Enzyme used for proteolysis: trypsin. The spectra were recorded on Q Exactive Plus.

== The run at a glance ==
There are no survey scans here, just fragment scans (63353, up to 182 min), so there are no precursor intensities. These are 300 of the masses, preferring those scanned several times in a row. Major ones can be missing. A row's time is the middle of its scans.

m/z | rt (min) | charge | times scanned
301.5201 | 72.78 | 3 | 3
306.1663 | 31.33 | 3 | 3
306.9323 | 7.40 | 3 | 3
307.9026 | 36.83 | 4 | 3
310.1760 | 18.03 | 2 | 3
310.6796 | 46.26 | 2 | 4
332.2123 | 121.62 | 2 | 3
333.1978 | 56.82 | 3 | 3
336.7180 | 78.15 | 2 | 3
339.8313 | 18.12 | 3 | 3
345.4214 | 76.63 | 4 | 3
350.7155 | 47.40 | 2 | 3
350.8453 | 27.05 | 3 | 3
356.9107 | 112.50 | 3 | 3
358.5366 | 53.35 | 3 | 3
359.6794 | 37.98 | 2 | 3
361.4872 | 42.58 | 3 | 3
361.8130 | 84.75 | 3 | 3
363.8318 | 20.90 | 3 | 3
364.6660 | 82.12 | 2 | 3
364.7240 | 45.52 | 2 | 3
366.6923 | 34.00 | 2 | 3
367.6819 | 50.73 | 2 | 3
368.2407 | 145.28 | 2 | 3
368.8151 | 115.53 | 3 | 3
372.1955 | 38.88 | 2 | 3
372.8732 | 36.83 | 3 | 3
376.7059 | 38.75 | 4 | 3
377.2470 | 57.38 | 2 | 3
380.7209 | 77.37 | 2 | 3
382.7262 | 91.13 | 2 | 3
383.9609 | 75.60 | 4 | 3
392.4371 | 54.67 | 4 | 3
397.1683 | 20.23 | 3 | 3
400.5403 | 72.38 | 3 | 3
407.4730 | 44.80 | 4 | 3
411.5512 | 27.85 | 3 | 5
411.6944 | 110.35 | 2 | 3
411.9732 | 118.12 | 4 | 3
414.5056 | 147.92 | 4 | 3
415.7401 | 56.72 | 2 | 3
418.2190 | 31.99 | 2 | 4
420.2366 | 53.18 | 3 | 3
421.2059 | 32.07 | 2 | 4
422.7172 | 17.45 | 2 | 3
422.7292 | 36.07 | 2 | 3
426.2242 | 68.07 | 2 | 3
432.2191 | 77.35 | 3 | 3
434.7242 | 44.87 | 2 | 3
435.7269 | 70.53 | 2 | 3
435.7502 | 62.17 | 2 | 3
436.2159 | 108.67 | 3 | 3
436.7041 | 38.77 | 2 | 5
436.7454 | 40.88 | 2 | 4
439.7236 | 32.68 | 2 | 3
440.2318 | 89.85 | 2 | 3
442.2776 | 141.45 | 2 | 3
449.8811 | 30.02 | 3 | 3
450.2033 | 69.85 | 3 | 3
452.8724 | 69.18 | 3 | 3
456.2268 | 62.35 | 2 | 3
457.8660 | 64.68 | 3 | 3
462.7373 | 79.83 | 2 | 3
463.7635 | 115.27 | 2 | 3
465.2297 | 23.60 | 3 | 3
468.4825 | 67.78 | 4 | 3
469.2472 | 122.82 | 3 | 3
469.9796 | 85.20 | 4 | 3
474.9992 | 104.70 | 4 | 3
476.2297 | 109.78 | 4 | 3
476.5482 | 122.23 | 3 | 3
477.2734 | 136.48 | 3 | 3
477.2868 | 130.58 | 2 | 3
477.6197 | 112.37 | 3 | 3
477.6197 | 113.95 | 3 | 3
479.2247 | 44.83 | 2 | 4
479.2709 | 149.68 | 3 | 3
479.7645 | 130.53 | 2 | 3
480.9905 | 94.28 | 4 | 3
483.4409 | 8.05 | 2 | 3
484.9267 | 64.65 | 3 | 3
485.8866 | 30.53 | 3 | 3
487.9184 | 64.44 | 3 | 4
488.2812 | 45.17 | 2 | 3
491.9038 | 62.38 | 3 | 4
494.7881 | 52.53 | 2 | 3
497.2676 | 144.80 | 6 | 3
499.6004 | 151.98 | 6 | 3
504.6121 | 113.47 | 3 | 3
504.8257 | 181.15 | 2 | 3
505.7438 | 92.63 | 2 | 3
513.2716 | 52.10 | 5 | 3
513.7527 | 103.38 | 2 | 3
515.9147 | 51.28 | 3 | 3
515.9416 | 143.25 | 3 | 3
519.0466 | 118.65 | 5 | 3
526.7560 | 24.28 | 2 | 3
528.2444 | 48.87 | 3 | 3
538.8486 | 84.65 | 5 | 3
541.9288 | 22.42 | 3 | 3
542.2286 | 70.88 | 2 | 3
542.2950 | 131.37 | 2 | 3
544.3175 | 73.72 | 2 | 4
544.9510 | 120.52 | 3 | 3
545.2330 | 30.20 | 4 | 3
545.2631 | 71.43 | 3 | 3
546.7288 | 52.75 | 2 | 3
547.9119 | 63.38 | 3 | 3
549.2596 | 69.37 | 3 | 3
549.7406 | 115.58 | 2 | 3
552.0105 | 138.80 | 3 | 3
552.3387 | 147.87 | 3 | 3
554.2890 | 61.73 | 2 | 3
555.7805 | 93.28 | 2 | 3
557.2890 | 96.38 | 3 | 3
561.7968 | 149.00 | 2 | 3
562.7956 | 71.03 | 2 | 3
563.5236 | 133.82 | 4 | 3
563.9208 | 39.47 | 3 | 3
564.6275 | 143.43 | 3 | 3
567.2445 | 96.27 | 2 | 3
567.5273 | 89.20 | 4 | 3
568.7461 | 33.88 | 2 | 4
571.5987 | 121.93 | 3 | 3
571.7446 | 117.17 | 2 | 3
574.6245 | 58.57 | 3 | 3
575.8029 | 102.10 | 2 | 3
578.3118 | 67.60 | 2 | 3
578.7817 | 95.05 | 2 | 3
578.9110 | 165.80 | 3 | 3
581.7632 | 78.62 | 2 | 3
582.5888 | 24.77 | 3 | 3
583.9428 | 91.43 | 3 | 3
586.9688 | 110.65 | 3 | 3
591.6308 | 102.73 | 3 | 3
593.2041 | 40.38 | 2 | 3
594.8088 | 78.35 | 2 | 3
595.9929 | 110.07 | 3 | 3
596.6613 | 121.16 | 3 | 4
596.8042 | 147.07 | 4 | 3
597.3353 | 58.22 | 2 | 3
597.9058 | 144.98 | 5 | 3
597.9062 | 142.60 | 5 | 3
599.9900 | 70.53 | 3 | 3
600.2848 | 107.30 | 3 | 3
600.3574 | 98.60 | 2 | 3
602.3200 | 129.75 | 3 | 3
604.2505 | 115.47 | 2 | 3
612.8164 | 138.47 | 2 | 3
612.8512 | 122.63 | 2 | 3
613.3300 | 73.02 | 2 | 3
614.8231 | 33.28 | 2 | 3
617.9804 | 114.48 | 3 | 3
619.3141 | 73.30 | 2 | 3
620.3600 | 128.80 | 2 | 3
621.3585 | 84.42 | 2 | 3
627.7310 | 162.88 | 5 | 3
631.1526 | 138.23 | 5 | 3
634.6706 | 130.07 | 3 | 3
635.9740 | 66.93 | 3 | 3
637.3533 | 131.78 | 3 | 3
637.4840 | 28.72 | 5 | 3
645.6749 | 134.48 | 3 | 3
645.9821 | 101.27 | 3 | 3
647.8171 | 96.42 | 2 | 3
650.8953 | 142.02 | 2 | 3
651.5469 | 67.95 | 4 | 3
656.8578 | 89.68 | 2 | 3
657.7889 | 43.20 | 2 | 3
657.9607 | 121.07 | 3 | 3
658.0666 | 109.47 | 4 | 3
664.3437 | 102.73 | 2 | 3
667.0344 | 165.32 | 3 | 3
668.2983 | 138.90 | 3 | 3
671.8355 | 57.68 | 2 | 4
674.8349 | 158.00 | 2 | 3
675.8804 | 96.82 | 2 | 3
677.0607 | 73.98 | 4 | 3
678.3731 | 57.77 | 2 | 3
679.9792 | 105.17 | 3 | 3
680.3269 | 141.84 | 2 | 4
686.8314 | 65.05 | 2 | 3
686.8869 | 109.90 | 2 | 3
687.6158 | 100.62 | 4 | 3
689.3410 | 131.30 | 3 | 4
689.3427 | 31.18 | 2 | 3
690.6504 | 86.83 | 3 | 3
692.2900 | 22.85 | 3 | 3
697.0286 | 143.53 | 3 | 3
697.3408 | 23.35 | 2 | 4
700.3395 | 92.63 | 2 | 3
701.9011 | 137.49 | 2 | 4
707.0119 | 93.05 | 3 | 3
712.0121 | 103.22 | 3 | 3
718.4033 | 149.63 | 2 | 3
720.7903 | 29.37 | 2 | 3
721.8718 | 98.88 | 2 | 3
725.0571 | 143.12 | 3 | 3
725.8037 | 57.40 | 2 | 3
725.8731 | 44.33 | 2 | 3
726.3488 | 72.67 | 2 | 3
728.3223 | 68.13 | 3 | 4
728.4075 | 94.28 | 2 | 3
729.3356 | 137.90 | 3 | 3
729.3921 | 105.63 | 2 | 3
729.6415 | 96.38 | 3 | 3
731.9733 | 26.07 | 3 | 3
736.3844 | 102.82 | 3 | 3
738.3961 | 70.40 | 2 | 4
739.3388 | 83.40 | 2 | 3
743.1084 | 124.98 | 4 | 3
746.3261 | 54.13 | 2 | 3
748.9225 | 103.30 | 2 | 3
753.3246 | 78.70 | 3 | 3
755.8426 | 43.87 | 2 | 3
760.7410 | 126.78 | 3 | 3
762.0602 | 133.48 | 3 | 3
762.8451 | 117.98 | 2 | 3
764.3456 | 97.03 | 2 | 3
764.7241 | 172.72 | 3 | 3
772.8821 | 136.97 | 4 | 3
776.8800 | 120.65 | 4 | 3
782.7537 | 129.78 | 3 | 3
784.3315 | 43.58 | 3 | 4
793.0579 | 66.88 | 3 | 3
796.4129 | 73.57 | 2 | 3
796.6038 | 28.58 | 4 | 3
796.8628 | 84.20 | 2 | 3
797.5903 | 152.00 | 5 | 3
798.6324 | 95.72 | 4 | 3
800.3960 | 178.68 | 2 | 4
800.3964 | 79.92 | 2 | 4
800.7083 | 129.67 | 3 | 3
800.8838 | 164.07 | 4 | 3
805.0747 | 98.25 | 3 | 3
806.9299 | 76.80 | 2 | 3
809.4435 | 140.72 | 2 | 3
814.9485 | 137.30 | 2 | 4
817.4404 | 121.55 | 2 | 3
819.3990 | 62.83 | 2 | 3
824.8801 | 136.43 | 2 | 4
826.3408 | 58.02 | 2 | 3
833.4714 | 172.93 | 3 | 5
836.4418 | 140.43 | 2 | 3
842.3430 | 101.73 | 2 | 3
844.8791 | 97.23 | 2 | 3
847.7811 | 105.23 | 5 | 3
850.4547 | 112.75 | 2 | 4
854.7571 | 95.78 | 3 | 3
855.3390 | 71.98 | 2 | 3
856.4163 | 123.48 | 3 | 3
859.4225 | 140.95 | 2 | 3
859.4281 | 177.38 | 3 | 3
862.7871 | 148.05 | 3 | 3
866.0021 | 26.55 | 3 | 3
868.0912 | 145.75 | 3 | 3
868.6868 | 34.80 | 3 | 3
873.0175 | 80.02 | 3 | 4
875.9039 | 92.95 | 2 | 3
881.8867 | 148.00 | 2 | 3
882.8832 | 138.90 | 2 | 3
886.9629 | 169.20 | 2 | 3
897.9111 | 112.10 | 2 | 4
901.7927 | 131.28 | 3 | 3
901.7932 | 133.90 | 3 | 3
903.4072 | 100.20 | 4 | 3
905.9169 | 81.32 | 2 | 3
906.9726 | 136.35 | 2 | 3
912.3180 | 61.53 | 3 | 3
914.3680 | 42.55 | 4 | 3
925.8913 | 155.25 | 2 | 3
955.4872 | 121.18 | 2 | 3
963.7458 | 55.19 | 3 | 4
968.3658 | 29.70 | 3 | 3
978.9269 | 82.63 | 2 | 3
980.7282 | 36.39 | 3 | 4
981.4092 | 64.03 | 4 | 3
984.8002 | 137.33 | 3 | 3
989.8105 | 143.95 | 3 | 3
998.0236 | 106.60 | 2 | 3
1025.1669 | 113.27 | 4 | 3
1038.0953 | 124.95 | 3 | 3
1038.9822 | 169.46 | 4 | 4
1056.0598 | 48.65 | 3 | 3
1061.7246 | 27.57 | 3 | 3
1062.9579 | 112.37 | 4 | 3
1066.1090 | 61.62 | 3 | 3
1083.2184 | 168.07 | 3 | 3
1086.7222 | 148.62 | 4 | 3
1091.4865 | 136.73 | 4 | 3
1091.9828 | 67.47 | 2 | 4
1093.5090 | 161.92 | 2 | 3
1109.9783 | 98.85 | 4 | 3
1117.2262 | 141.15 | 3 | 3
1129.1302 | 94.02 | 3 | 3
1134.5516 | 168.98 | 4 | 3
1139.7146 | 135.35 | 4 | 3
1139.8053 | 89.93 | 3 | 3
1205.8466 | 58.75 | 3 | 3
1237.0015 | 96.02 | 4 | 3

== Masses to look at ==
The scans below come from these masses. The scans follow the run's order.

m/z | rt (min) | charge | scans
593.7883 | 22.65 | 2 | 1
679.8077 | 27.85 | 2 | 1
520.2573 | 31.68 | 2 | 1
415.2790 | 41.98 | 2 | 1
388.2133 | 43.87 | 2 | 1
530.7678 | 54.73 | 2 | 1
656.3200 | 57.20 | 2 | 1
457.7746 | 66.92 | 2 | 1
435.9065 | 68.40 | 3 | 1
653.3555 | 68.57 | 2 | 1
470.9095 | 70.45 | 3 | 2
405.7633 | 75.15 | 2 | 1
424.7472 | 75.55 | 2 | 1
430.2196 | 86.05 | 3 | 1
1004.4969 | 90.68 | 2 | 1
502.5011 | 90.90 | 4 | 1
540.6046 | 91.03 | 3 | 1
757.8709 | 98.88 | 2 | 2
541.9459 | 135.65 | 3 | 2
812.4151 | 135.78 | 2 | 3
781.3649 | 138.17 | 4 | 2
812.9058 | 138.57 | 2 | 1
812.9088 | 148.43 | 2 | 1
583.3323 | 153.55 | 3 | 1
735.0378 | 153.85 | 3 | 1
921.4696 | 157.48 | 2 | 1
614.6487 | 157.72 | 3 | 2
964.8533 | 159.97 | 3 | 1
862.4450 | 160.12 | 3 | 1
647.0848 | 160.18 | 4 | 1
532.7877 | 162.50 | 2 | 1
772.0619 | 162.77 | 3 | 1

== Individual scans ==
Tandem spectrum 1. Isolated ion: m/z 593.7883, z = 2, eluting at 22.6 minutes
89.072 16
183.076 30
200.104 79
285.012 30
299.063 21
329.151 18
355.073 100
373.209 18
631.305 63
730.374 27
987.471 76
Putative IDs:
1) AQEQVGNSPEK [99%]
Identified fragments: 183.08 b2-NH3 | 200.10 b2 | 373.21 y3 | 631.31 y6 | 730.37 y7 | 987.47 y9

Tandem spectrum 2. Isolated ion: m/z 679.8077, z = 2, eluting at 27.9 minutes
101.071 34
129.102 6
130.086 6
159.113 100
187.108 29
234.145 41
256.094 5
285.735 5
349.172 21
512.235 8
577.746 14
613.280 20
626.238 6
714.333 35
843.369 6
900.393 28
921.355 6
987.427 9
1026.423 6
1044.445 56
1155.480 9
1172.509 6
Putative IDs:
1) SVQGSGETTYDSK [99%]
Identified fragments: 101.07 imm(Q) | 129.10 y1-H2O | 130.09 y1-NH3 | 159.11 a2 | 187.11 b2 | 234.15 y2 | 349.17 y3 | 512.24 y4 | 577.75 y11-H2O^2+ | 613.28 y5 | 714.33 y6 | 843.37 y7 | 900.39 y8 | 987.43 y9 | 1044.45 y10 | 1155.48 y11-NH3 | 1172.51 y11

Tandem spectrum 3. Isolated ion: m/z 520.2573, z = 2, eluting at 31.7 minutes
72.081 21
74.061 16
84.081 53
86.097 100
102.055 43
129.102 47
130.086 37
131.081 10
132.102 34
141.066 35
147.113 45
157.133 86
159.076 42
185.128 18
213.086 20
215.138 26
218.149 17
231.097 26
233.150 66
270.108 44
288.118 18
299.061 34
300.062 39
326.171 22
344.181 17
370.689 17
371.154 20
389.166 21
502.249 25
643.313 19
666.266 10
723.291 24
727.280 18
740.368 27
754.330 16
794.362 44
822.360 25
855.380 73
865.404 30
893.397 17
Putative IDs:
1) ALTQDDGVAK + a sodium ion in place of a proton (+21.982 Da) (site open) [90%]
Identified fragments: 72.08 imm(V) | 74.06 imm(T) | 84.08 imm(K-NH3) | 86.10 imm(L/I) | 129.10 y1-H2O | 130.09 y1-NH3 | 147.11 y1 | 157.13 a2 | 185.13 b2 | 218.15 y2 | 666.27 b6 | 723.29 b7 | 754.33 y7 | 794.36 a8 | 822.36 b8 | 855.38 y8 | 865.40 a9 | 893.40 b9

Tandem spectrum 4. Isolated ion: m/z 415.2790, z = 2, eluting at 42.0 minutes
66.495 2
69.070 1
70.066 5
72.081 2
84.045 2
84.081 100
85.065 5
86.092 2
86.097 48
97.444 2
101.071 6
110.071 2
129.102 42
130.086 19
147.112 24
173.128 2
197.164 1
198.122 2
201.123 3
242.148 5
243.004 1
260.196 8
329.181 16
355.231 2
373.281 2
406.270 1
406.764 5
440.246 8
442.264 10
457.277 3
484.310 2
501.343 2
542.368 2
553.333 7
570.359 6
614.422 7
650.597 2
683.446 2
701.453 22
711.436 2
Putative IDs:
1) KSIQIIK [99%]
Identified fragments: 84.05 imm(Q-NH3) | 84.08 imm(K-NH3) | 86.10 imm(L/I) | 101.07 imm(Q) | 129.10 y1-H2O | 130.09 y1-NH3 | 147.11 y1 | 173.13 SI-CO internal | 198.12 b2-H2O | 201.12 SI internal | 242.15 IQ internal | 260.20 y2 | 329.18 SIQ internal | 355.23 IQI internal | 373.28 y3 | 406.27 p-H2O^2+ | 406.76 p-NH3^2+ | 440.25 b4-NH3 | 442.26 SIQI internal | 457.28 b4 | 484.31 y4-NH3 | 501.34 y4 | 542.37 a5 | 553.33 b5-NH3 | 570.36 b5 | 614.42 y5 | 683.45 b6 | 701.45 y6

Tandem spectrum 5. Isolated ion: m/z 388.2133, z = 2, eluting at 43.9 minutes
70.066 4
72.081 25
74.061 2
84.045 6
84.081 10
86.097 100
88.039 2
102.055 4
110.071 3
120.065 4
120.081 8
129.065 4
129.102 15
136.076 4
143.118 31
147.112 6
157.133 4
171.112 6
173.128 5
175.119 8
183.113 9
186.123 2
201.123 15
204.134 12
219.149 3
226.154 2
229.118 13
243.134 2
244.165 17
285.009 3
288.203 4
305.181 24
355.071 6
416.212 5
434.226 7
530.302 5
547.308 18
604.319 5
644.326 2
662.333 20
Putative IDs:
1) LDLETGK [65%]
2) IDLETGK [35%]
I/L variants: identical fragment masses.
Identified fragments (best match): 74.06 imm(T) | 84.05 imm(E-H2O) | 84.08 imm(K-NH3) | 86.10 imm(L/I) | 88.04 imm(D) | 102.06 imm(E) | 129.10 y1-H2O | 147.11 y1 | 186.12 y2-H2O | 201.12 a2 | 204.13 y2 | 229.12 b2 | 243.13 LE internal | 305.18 y3 | 416.21 y4-H2O | 434.23 y4 | 547.31 y5 | 644.33 y6-H2O | 662.33 y6

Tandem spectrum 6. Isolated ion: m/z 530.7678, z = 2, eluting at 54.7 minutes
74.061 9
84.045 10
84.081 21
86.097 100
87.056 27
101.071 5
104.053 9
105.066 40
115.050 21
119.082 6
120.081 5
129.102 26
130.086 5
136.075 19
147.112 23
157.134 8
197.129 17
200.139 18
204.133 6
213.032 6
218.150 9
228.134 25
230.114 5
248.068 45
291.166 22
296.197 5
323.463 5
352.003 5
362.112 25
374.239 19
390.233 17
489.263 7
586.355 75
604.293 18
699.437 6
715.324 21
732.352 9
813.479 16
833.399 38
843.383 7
Relative to scan 3, the neutral mass is about 21.02 Da heavier. Shared peaks include scan 3's y1 and y2. Moved by the same mass: that scan's b8 to 843.38.
Putative IDs:
1) [Carbamyl]-ALTQDDGVAK [85%]
Identified fragments: 74.06 imm(T) | 84.05 imm(Q-NH3) | 84.08 imm(K-NH3) | 86.10 imm(L/I) | 87.06 a1 | 101.07 imm(Q) | 115.05 b1 | 129.10 y1-H2O | 130.09 y1-NH3 | 147.11 y1 | 200.14 a2 | 218.15 y2 | 228.13 b2 | 230.11 TQ internal | 374.24 y4 | 489.26 y5 | 604.29 y6 | 715.32 y7-NH3 | 732.35 y7 | 833.40 y8 | 843.38 b8

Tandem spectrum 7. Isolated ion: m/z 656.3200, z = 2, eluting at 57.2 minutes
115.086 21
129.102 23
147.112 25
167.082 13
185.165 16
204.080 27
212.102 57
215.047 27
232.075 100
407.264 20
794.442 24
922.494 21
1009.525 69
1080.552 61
Putative IDs:
1) AC[Carbamidomethyl]ASQTNATFLK [99%]
Identified fragments: 129.10 y1-H2O | 147.11 y1 | 204.08 a2 | 232.08 b2 | 407.26 y3 | 794.44 y7 | 922.49 y8 | 1009.53 y9 | 1080.55 y10

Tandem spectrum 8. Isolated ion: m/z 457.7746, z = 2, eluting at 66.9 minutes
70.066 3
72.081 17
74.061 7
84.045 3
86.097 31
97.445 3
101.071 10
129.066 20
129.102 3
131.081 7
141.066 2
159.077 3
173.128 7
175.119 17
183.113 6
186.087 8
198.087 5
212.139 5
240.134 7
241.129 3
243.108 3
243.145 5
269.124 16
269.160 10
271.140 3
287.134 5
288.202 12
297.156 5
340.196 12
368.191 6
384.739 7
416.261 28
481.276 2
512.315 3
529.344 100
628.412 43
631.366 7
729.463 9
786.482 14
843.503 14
Putative IDs:
1) AGGTVLQLR [99%]
Identified fragments: 72.08 imm(V) | 74.06 imm(T) | 84.05 imm(Q-NH3) | 86.10 imm(L/I) | 101.07 a2 | 129.07 b2 | 131.08 GT-CO internal | 141.07 GT-H2O internal | 159.08 GT internal | 175.12 y1 | 186.09 b3 | 269.12 b4-H2O | 287.13 b4 | 288.20 y2 | 368.19 b5-H2O | 384.74 y7-H2O^2+ | 416.26 y3 | 481.28 b6-H2O | 512.32 y4-NH3 | 529.34 y4 | 628.41 y5 | 729.46 y6 | 786.48 y7 | 843.50 y8

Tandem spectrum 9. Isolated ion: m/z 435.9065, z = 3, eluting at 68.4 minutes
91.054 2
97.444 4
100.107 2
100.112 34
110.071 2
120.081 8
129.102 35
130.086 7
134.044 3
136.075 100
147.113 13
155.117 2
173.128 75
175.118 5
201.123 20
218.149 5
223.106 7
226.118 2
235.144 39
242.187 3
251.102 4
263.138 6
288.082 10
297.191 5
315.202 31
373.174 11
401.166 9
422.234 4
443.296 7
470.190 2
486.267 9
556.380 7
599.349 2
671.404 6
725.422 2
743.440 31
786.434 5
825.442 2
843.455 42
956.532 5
Putative IDs:
1) VYSLGDDLKPAK [99%]
Identified fragments: 129.10 y1-H2O | 130.09 y1-NH3 | 136.08 imm(Y) | 147.11 y1 | 201.12 y2-NH3 | 218.15 y2 | 223.11 YS-CO internal | 235.14 a2 | 242.19 LK internal | 251.10 YS internal | 263.14 b2 | 288.08 GDD internal | 297.19 y3-H2O | 315.20 y3 | 401.17 LGDD internal | 422.23 y8^2+ | 443.30 y4 | 556.38 y5 | 671.40 y6 | 786.43 y7 | 825.44 y8-H2O | 843.46 y8 | 956.53 y9

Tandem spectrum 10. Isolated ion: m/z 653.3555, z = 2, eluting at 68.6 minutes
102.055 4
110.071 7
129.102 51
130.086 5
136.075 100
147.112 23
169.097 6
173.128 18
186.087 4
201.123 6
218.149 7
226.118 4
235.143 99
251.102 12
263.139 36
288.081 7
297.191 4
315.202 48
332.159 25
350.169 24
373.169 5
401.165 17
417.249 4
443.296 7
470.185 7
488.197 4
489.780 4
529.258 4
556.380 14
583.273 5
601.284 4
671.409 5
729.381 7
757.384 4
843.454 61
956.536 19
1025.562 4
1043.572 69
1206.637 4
The same neutral mass as scan 9, at another charge and at about the same time. Shared peaks include that scan's y1, y2, y3, y4, y5, y6, y8 and y9.
Putative IDs:
1) VYSLGDDLKPAK [99%]
Identified fragments: 129.10 y1-H2O | 130.09 y1-NH3 | 136.08 imm(Y) | 147.11 y1 | 169.10 PA internal | 201.12 y2-NH3 | 218.15 y2 | 235.14 a2 | 251.10 YS internal | 263.14 b2 | 288.08 GDD internal | 297.19 y3-H2O | 315.20 y3 | 332.16 b3-H2O | 350.17 b3 | 373.17 SLGD internal | 401.17 LGDD internal | 443.30 y4 | 556.38 y5 | 671.41 y6 | 843.45 y8 | 956.54 y9 | 1025.56 y10-H2O | 1043.57 y10 | 1206.64 y11

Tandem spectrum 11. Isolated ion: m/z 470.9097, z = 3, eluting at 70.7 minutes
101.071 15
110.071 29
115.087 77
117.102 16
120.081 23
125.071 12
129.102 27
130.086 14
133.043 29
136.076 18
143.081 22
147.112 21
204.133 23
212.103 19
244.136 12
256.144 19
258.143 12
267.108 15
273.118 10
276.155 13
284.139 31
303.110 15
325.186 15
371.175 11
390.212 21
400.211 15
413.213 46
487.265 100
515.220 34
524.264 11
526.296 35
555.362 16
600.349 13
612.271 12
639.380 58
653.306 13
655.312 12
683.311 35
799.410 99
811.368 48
Putative IDs:
1) NERDPAQIPWGK [99%]
Identified fragments: 101.07 imm(Q) | 129.10 y1-H2O | 130.09 y1-NH3 | 147.11 y1 | 204.13 y2 | 244.14 y4^2+ | 390.21 y3 | 487.27 y4 | 515.22 b4 | 600.35 y5 | 612.27 b5 | 655.31 a6 | 683.31 b6 | 811.37 b7

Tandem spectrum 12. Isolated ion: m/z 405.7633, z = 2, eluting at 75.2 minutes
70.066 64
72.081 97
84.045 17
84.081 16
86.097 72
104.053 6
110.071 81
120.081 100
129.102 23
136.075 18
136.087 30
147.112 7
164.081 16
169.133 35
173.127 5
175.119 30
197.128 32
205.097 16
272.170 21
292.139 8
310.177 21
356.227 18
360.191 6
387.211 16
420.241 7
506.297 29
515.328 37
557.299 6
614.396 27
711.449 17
Putative IDs:
1) VPVNLLR [70%]
Identified fragments: 70.07 imm(P) | 72.08 imm(V) | 86.10 imm(L/I) | 169.13 a2 | 175.12 y1 | 197.13 b2 | 356.23 y6^2+ | 506.30 b5-NH3 | 515.33 y4 | 614.40 y5 | 711.45 y6

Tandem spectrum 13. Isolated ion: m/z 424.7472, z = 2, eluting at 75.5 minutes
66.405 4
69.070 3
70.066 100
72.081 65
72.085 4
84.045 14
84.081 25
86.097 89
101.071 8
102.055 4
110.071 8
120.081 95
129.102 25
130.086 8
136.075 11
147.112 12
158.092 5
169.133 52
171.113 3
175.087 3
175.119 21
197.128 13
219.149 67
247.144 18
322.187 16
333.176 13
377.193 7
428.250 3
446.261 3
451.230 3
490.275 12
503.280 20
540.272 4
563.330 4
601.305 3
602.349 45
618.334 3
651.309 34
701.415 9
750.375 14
Putative IDs:
1) FVVGLGEK [99%]
Identified fragments: 72.08 imm(V) | 84.05 imm(E-H2O) | 84.08 imm(K-NH3) | 86.10 imm(L/I) | 102.06 imm(E) | 120.08 imm(F) | 129.10 y1-H2O | 130.09 y1-NH3 | 147.11 y1 | 171.11 GL internal | 219.15 a2 | 247.14 b2 | 333.18 y3 | 428.25 y4-H2O | 446.26 y4 | 503.28 y5 | 602.35 y6 | 701.42 y7

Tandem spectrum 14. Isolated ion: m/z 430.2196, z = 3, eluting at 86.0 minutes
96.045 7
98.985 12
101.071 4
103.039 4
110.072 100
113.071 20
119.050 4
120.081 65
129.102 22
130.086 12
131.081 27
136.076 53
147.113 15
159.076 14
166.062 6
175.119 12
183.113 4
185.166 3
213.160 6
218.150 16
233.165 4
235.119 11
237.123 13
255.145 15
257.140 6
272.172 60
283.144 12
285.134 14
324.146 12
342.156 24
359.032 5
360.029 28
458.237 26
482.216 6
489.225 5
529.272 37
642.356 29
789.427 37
Putative IDs:
1) GTGFHFLAGEPR [99%]
Identified fragments: 110.07 imm(H) | 120.08 imm(F) | 131.08 a2 | 159.08 b2 | 175.12 y1 | 255.15 y2-NH3 | 257.14 FH-CO internal | 272.17 y2 | 285.13 FH internal | 324.15 b6^2+ | 342.16 GFH internal | 458.24 y4 | 482.22 b5-H2O | 489.23 GFHF internal | 529.27 y5 | 642.36 y6 | 789.43 y7

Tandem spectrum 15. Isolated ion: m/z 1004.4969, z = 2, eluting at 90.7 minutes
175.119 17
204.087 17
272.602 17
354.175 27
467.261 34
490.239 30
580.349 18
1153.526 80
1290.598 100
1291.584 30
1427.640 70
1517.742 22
Putative IDs:
1) LPQQIHHYLNASDWER isolated at M+1 [90%]
Identified fragments: 175.12 y1 | 354.18 PQQ internal | 467.26 b4 | 490.24 y3 | 580.35 b5 | 1153.53 y9 | 1290.60 y10 | 1427.64 y11 | 1517.74 b13

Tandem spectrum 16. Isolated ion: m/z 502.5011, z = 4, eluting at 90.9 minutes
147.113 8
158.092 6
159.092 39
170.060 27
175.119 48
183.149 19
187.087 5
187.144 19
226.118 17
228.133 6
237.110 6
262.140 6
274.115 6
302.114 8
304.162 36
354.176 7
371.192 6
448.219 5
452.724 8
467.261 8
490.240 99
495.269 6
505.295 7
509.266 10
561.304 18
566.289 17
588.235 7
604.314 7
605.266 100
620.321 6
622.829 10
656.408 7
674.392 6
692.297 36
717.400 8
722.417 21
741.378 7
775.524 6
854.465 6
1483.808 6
Putative IDs:
1) LPQQIHHYLNASDWER [99%]
Identified fragments: 158.09 y1-NH3 | 159.09 imm(W) | 175.12 y1 | 183.15 a2 | 226.12 PQ internal | 228.13 LN internal | 237.11 y3-NH3^2+ | 302.11 DW internal | 304.16 y2 | 354.18 PQQ internal | 467.26 b4 | 490.24 y3 | 509.27 b8^2+ | 588.24 y4-NH3 | 605.27 y4 | 622.83 b10^2+ | 692.30 y5 | 717.40 b6 | 741.38 PQQIHH internal | 854.47 b7

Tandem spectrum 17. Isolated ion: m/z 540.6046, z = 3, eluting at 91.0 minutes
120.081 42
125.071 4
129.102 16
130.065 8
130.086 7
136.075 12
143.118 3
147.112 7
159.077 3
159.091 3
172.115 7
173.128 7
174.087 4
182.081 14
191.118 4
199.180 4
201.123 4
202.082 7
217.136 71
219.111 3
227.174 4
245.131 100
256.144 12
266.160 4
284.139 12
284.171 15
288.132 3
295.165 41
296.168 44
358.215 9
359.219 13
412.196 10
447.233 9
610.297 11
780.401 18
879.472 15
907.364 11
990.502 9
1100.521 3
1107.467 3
Putative IDs:
1) NSQPWQVAVYYHK [99%]
Identified fragments: 129.10 y1-H2O | 130.09 y1-NH3 | 136.08 imm(Y) | 147.11 y1 | 159.09 imm(W) | 174.09 a2 | 202.08 b2 | 266.16 y2-H2O | 284.17 y2 | 412.20 QPW internal | 447.23 y3 | 610.30 y4 | 780.40 y6 | 879.47 y7 | 990.50 y8-NH3

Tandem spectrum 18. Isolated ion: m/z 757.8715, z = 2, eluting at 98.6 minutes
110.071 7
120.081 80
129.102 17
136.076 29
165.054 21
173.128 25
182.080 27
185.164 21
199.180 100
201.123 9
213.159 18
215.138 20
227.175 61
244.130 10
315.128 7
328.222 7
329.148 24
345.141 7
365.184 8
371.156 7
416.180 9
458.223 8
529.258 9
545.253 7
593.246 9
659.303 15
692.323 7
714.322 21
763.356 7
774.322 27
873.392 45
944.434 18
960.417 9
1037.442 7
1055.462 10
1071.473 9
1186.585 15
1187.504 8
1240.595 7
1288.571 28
Putative IDs:
1) LLTDQAVDKDSFY [99%]
Identified fragments: 120.08 imm(F) | 136.08 imm(Y) | 182.08 y1 | 199.18 a2 | 215.14 LT internal | 227.18 b2 | 244.13 DK internal | 315.13 DQA internal | 328.22 b3 | 329.15 y2 | 345.14 TDQ internal | 416.18 y3 | 458.22 LTDQ internal | 659.30 y5 | 692.32 y12-H2O^2+ | 774.32 y6 | 873.39 y7 | 944.43 y8 | 1055.46 y9-NH3 | 1186.59 b11 | 1187.50 y10 | 1288.57 y11

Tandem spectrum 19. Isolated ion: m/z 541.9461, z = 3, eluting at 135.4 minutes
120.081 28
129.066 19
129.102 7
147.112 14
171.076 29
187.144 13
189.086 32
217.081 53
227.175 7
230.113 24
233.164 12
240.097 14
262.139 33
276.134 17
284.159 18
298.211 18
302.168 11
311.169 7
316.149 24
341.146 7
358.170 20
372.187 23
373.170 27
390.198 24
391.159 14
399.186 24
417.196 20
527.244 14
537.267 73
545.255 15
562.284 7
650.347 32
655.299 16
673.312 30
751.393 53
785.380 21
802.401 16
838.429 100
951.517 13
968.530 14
Putative IDs:
1) TDVTQQLSTLFQDK [99%]
Identified fragments: 120.08 imm(F) | 129.10 y1-H2O | 147.11 y1 | 189.09 a2 | 217.08 b2 | 230.11 TQ internal | 262.14 y2 | 276.13 FQ internal | 284.16 LST-H2O internal | 302.17 LST internal | 316.15 b3 | 358.17 TQQ internal | 372.19 y3-H2O | 373.17 y3-NH3 | 390.20 y3 | 391.16 FQD internal | 399.19 b4-H2O | 417.20 b4 | 527.24 b5-H2O | 537.27 y4 | 545.26 b5 | 650.35 y5 | 655.30 b6-H2O | 673.31 b6 | 751.39 y6 | 838.43 y7 | 951.52 y8

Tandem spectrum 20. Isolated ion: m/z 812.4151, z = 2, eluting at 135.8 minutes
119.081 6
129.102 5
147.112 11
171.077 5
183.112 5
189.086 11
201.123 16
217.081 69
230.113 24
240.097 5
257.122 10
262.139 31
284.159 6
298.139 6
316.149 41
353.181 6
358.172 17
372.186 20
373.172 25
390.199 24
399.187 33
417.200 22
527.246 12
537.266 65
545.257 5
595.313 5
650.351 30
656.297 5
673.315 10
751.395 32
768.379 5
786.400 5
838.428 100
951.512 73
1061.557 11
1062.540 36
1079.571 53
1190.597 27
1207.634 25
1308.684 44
The same neutral mass as scan 19, at another charge and at about the same time. Recurring here: scan 19's y1, y2, y3, y4, y5, y6, y7 and y8.
Putative IDs:
1) TDVTQQLSTLFQDK [99%]
Identified fragments: 129.10 y1-H2O | 147.11 y1 | 183.11 VT-H2O internal | 189.09 a2 | 201.12 VT internal | 217.08 b2 | 230.11 TQ internal | 257.12 QQ internal | 262.14 y2 | 298.14 b3-H2O | 316.15 b3 | 358.17 TQQ internal | 372.19 y3-H2O | 373.17 y3-NH3 | 390.20 y3 | 399.19 b4-H2O | 417.20 b4 | 527.25 b5-H2O | 537.27 y4 | 545.26 b5 | 595.31 y10-H2O^2+ | 650.35 y5 | 656.30 b6-NH3 | 673.32 b6 | 751.40 y6 | 768.38 b7-H2O | 786.40 b7 | 838.43 y7 | 951.51 y8 | 1061.56 y9-H2O | 1062.54 y9-NH3 | 1079.57 y9 | 1190.60 y10-NH3 | 1207.63 y10 | 1308.68 y11

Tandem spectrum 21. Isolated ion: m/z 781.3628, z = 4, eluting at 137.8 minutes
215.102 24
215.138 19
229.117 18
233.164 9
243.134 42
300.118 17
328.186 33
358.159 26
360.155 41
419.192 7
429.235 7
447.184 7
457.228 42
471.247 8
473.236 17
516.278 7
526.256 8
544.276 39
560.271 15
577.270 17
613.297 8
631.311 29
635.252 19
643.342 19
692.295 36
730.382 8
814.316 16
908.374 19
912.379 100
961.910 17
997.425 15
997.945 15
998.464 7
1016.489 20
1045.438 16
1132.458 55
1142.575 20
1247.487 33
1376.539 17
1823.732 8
Putative IDs:
1) VDLEISPDFLAVPVGGHEN[Deamidated]SHC[Carbamidomethyl]IC[Carbamidomethyl]GNER [98%]
Identified fragments: 215.10 b2 | 215.14 LE-CO internal | 229.12 DL internal | 243.13 LE internal | 300.12 SPD internal | 328.19 b3 | 358.16 DLE internal | 360.16 PDF internal | 429.24 a4 | 447.18 SPDF internal | 457.23 b4 | 473.24 PDFL internal | 544.28 PDFLA internal | 577.27 PVGGHE internal | 635.25 y5 | 643.34 PDFLAV internal | 814.32 y14^2+ | 908.37 y7 | 912.38 y16^2+ | 961.91 y17^2+ | 997.43 y18^2+ | 1016.49 b9 | 1045.44 y8 | 1132.46 y9 | 1247.49 y10 | 1376.54 y11 | 1823.73 y16

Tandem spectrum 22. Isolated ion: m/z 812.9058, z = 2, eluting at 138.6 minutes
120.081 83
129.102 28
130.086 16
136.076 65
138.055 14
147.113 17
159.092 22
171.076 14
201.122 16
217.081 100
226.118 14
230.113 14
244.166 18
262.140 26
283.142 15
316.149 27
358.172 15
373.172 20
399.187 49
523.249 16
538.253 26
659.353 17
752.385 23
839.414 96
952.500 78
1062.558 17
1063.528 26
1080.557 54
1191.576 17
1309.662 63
Relative to scan 19, the neutral mass is about 0.98 Da heavier. Recurring here: that scan's b2, b3, y1 and y2. Moved by the same mass: that scan's y4 to 538.25, y6 to 752.39, y7 to 839.41, y8 to 952.50.
Putative IDs:
1) TDVTQQLSTLFQ[Deamidated]DK [98%]
Identified fragments: 120.08 imm(F) | 129.10 y1-H2O | 130.09 y1-NH3 | 147.11 y1 | 201.12 VT internal | 217.08 b2 | 230.11 TQ internal | 262.14 y2 | 316.15 b3 | 358.17 TQQ internal | 373.17 y3-H2O | 399.19 b4-H2O | 538.25 y4 | 752.39 y6 | 839.41 y7 | 952.50 y8 | 1062.56 y9-H2O | 1063.53 y9-NH3 | 1080.56 y9 | 1191.58 y10-NH3 | 1309.66 y11

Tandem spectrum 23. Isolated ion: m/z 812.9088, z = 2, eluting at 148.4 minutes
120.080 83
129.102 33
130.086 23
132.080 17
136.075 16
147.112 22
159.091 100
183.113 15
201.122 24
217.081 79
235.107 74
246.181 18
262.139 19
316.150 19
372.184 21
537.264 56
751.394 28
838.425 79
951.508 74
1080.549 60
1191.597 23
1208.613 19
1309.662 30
Same precursor as scan 22, but 10 min later. A modification may sit on another residue here, which would move the fragments between the two sites. The peaks in common include that scan's b2, b3, y1, y2, y9 and y11.
Putative IDs:
1) TDVTQQ[Deamidated]LSTLFQDK [98%]
Identified fragments: 120.08 imm(F) | 129.10 y1-H2O | 130.09 y1-NH3 | 147.11 y1 | 183.11 VT-H2O internal | 201.12 VT internal | 217.08 b2 | 262.14 y2 | 316.15 b3 | 372.18 y3-H2O | 537.26 y4 | 751.39 y6 | 838.43 y7 | 951.51 y8 | 1080.55 y9 | 1191.60 y10-NH3 | 1208.61 y10 | 1309.66 y11

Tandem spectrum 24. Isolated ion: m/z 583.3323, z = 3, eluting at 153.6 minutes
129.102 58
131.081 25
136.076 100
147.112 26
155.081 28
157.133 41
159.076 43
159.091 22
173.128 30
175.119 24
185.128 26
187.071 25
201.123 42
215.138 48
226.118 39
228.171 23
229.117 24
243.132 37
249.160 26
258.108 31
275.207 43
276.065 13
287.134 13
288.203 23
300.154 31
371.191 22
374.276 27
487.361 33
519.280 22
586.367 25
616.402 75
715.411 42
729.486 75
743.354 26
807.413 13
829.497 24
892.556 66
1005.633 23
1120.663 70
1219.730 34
Putative IDs:
1) TGQELVDLYIELVKK [99%]
Identified fragments: 129.10 y1-H2O | 131.08 a2 | 136.08 imm(Y) | 147.11 y1 | 159.08 b2 | 201.12 DL-CO internal | 215.14 EL-CO internal | 228.17 VK internal | 229.12 DL internal | 243.13 EL internal | 258.11 QE internal | 275.21 y2 | 287.13 b3 | 371.19 QEL internal | 374.28 y3 | 487.36 y4 | 519.28 LYIE internal | 616.40 y5 | 729.49 y6 | 743.35 b7 | 892.56 y7 | 1005.63 y8 | 1120.66 y9 | 1219.73 y10

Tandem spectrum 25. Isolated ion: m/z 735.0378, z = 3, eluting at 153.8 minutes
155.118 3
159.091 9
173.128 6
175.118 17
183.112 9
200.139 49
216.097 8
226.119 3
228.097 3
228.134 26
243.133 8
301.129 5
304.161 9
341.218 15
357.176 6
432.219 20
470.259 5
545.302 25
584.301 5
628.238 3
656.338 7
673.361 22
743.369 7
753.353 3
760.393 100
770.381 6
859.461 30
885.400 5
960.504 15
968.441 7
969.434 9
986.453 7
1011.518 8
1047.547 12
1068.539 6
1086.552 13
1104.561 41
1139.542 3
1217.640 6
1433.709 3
Putative IDs:
1) NLLENWDTLGSTVSQLQER [99%]
Identified fragments: 159.09 imm(W) | 175.12 y1 | 200.14 a2 | 216.10 SQ internal | 228.13 b2 | 243.13 LE internal | 301.13 NW internal | 304.16 y2 | 341.22 b3 | 357.18 LEN internal | 432.22 y3 | 470.26 b4 | 545.30 y4 | 584.30 b5 | 656.34 y5-NH3 | 673.36 y5 | 743.37 y6-NH3 | 753.35 b6-NH3 | 760.39 y6 | 770.38 b6 | 859.46 y7 | 885.40 b7 | 960.50 y8 | 968.44 b8-H2O | 969.43 b8-NH3 | 986.45 b8 | 1047.55 y9 | 1086.55 y10-H2O | 1104.56 y10 | 1139.54 b10-NH3 | 1217.64 y11 | 1433.71 y13

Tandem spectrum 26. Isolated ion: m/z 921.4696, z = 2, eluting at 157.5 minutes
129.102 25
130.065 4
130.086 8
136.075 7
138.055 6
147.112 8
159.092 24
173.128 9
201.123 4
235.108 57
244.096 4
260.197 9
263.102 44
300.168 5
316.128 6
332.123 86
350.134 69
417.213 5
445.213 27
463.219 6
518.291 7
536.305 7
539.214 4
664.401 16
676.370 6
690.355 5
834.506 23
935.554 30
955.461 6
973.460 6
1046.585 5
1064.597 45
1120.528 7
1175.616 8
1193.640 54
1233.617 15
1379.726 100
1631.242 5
Putative IDs:
1) DFSIWEETGLKEFLK [99%]
Identified fragments: 129.10 y1-H2O | 130.09 y1-NH3 | 147.11 y1 | 159.09 imm(W) | 173.13 SI-CO internal | 201.12 SI internal | 235.11 a2 | 260.20 y2 | 263.10 b2 | 300.17 IW internal | 316.13 WE internal | 332.12 b3-H2O | 350.13 b3 | 463.22 b4 | 518.29 y4-H2O | 536.31 y4 | 664.40 y5 | 834.51 y7 | 935.55 y8 | 1046.59 y9-H2O | 1064.60 y9 | 1193.64 y10 | 1379.73 y11

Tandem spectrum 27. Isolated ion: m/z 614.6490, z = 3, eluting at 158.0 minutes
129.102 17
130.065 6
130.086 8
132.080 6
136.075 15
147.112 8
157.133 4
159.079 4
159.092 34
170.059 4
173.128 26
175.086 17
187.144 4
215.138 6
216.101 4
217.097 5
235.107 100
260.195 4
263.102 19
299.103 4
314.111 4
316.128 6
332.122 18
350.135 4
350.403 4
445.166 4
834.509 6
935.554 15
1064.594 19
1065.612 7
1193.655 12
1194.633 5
Same neutral mass as scan 26, in a different charge state. Shared peaks include scan 26's b2, b3, y1, y2, y7, y8, y9 and y10.
Putative IDs:
1) DFSIWEETGLKEFLK [99%]
Identified fragments: 129.10 y1-H2O | 130.09 y1-NH3 | 147.11 y1 | 159.09 imm(W) | 235.11 a2 | 260.20 y2 | 263.10 b2 | 316.13 WE internal | 332.12 b3-H2O | 350.14 b3 | 834.51 y7 | 935.55 y8 | 1064.59 y9 | 1193.66 y10

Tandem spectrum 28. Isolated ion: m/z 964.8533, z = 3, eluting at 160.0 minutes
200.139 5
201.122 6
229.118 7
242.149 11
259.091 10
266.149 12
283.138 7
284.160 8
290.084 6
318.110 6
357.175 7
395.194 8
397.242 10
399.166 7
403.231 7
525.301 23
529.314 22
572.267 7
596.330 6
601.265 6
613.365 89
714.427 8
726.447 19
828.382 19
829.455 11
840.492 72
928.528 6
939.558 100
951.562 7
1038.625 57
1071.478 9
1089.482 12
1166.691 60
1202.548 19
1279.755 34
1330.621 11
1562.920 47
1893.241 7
Putative IDs:
1) ETWTTNINEIQPSVLQVVNLPIVER [90%]
Identified fragments: 201.12 VE-CO internal | 229.12 VE internal | 242.15 IQ internal | 266.15 PSV-H2O internal | 284.16 PSV internal | 357.18 INE internal | 397.24 PSVL internal | 399.17 b3-H2O | 403.23 y3 | 525.30 PSVLQ internal | 601.27 b5-H2O | 613.37 y5 | 726.45 y6 | 828.38 b7-H2O | 840.49 y7 | 939.56 y8 | 1038.63 y9 | 1071.48 b9-H2O | 1089.48 b9 | 1166.69 y10 | 1279.76 y11 | 1330.62 b11 | 1562.92 y14

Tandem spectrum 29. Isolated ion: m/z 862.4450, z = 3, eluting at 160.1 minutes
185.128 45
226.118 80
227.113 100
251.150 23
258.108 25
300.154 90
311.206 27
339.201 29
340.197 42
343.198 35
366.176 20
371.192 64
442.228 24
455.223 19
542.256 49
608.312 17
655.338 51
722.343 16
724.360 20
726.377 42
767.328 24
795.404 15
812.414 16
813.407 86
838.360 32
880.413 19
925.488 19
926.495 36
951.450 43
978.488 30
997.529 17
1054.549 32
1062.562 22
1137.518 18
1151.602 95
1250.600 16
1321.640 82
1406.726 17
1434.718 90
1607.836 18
Putative IDs:
1) IADALASAAGHLDDLPGALSALSDLHA [99%]
Identified fragments: 185.13 b2 | 226.12 PGA internal | 227.11 y2 | 251.15 HL internal | 258.11 ADA internal | 300.15 b3 | 339.20 LPGA internal | 340.20 y3 | 343.20 a4 | 366.18 HLD internal | 371.19 b4 | 455.22 y4 | 542.26 y5 | 655.34 y6 | 726.38 y7 | 795.40 y8-H2O | 813.41 y8 | 926.50 y9 | 978.49 b11 | 997.53 y10 | 1054.55 y11 | 1151.60 y12 | 1321.64 b14 | 1406.73 a15 | 1434.72 b15 | 1607.84 y16

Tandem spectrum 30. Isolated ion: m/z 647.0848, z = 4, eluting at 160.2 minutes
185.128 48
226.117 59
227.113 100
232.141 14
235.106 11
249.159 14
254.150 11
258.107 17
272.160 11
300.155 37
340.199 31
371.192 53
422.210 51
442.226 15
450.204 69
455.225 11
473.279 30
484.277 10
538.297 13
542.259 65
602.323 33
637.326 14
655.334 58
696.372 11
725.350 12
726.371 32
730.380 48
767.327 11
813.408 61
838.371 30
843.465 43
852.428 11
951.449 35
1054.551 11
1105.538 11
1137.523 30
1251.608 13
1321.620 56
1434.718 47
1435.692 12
Same neutral mass as scan 29, at another charge and at about the same time. The peaks in common include that scan's y2, y3, y4, y5, y6, y7, y8 and y11.
Putative IDs:
1) IADALASAAGHLDDLPGALSALSDLHA [99%]
Identified fragments: 185.13 b2 | 226.12 PGA internal | 227.11 y2 | 258.11 ADA internal | 272.16 a3 | 300.16 b3 | 340.20 y3 | 371.19 b4 | 455.23 y4 | 484.28 b5 | 542.26 y5 | 637.33 y6-H2O | 655.33 y6 | 726.37 y7 | 813.41 y8 | 1054.55 y11 | 1434.72 b15

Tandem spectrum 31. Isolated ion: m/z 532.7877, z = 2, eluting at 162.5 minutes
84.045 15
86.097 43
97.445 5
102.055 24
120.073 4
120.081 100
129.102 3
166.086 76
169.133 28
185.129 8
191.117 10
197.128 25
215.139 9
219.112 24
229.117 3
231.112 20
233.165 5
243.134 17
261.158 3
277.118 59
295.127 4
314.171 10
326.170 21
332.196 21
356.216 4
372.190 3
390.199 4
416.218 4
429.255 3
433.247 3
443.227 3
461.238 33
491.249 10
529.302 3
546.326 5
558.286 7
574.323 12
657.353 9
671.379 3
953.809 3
Putative IDs:
1) FALEIPVEF [99%]
Identified fragments: 84.05 imm(E-H2O) | 86.10 imm(L/I) | 102.06 imm(E) | 120.08 imm(F) | 166.09 y1 | 169.13 PV-CO internal | 185.13 AL internal | 191.12 a2 | 197.13 PV internal | 215.14 LE-CO internal | 219.11 b2 | 229.12 VE internal | 243.13 LE internal | 277.12 y2-H2O | 295.13 y2 | 314.17 ALE internal | 326.17 PVE internal | 332.20 b3 | 356.22 LEI internal | 433.25 a4 | 443.23 b4-H2O | 461.24 b4 | 491.25 y4 | 546.33 a5 | 574.32 b5 | 671.38 b6

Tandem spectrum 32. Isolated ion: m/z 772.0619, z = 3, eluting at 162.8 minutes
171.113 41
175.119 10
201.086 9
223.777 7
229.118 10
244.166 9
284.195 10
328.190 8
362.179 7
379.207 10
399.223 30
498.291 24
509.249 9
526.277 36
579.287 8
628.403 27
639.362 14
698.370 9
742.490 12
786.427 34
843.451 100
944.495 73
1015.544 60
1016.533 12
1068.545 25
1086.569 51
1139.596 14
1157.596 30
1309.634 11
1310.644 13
Putative IDs:
1) AVLDVAETGTEAAAATGFIFGFR [99%]
Identified fragments: 171.11 b2 | 175.12 y1 | 201.09 AE internal | 229.12 LD internal | 284.20 b3 | 362.18 y3-NH3 | 379.21 y3 | 399.22 b4 | 498.29 b5 | 509.25 y4-NH3 | 526.28 y4 | 639.36 y5 | 698.37 b7 | 786.43 y6 | 843.45 y7 | 944.50 y8 | 1015.54 y9 | 1086.57 y10 | 1139.60 y11-H2O | 1157.60 y11

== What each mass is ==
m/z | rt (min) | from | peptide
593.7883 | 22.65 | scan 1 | AQEQVGNSPEK
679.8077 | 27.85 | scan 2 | SVQGSGETTYDSK
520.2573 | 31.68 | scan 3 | ALTQDDGVAK plus a sodium ion in place of a proton (+21.982 Da), site not determined
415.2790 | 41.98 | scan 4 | KSIQIIK
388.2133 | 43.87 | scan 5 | LDLETGK (I or L uncertain)
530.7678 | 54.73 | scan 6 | [Carbamyl]-ALTQDDGVAK
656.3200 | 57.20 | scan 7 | AC[Carbamidomethyl]ASQTNATFLK
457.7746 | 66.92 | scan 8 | AGGTVLQLR
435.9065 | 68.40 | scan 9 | VYSLGDDLKPAK
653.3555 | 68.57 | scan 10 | VYSLGDDLKPAK
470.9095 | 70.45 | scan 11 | NERDPAQIPWGK
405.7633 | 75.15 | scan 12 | VPVNLLR (uncertain)
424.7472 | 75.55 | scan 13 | FVVGLGEK
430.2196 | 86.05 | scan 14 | GTGFHFLAGEPR
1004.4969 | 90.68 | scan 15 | LPQQIHHYLNASDWER isolated at M+1
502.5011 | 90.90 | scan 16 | LPQQIHHYLNASDWER
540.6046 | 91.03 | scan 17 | NSQPWQVAVYYHK
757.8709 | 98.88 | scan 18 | LLTDQAVDKDSFY
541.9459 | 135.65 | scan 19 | TDVTQQLSTLFQDK
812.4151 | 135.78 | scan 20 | TDVTQQLSTLFQDK
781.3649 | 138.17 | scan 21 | VDLEISPDFLAVPVGGHEN[Deamidated]SHC[Carbamidomethyl]IC[Carbamidomethyl]GNER
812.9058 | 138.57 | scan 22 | TDVTQQLSTLFQ[Deamidated]DK
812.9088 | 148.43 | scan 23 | TDVTQQ[Deamidated]LSTLFQDK
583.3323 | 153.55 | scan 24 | TGQELVDLYIELVKK
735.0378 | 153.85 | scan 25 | NLLENWDTLGSTVSQLQER
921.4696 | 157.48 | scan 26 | DFSIWEETGLKEFLK
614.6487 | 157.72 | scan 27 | DFSIWEETGLKEFLK
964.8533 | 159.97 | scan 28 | ETWTTNINEIQPSVLQVVNLPIVER
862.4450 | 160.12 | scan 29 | IADALASAAGHLDDLPGALSALSDLHA
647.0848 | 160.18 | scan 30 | IADALASAAGHLDDLPGALSALSDLHA
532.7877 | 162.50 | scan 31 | FALEIPVEF
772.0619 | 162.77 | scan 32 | AVLDVAETGTEAAAATGFIFGFR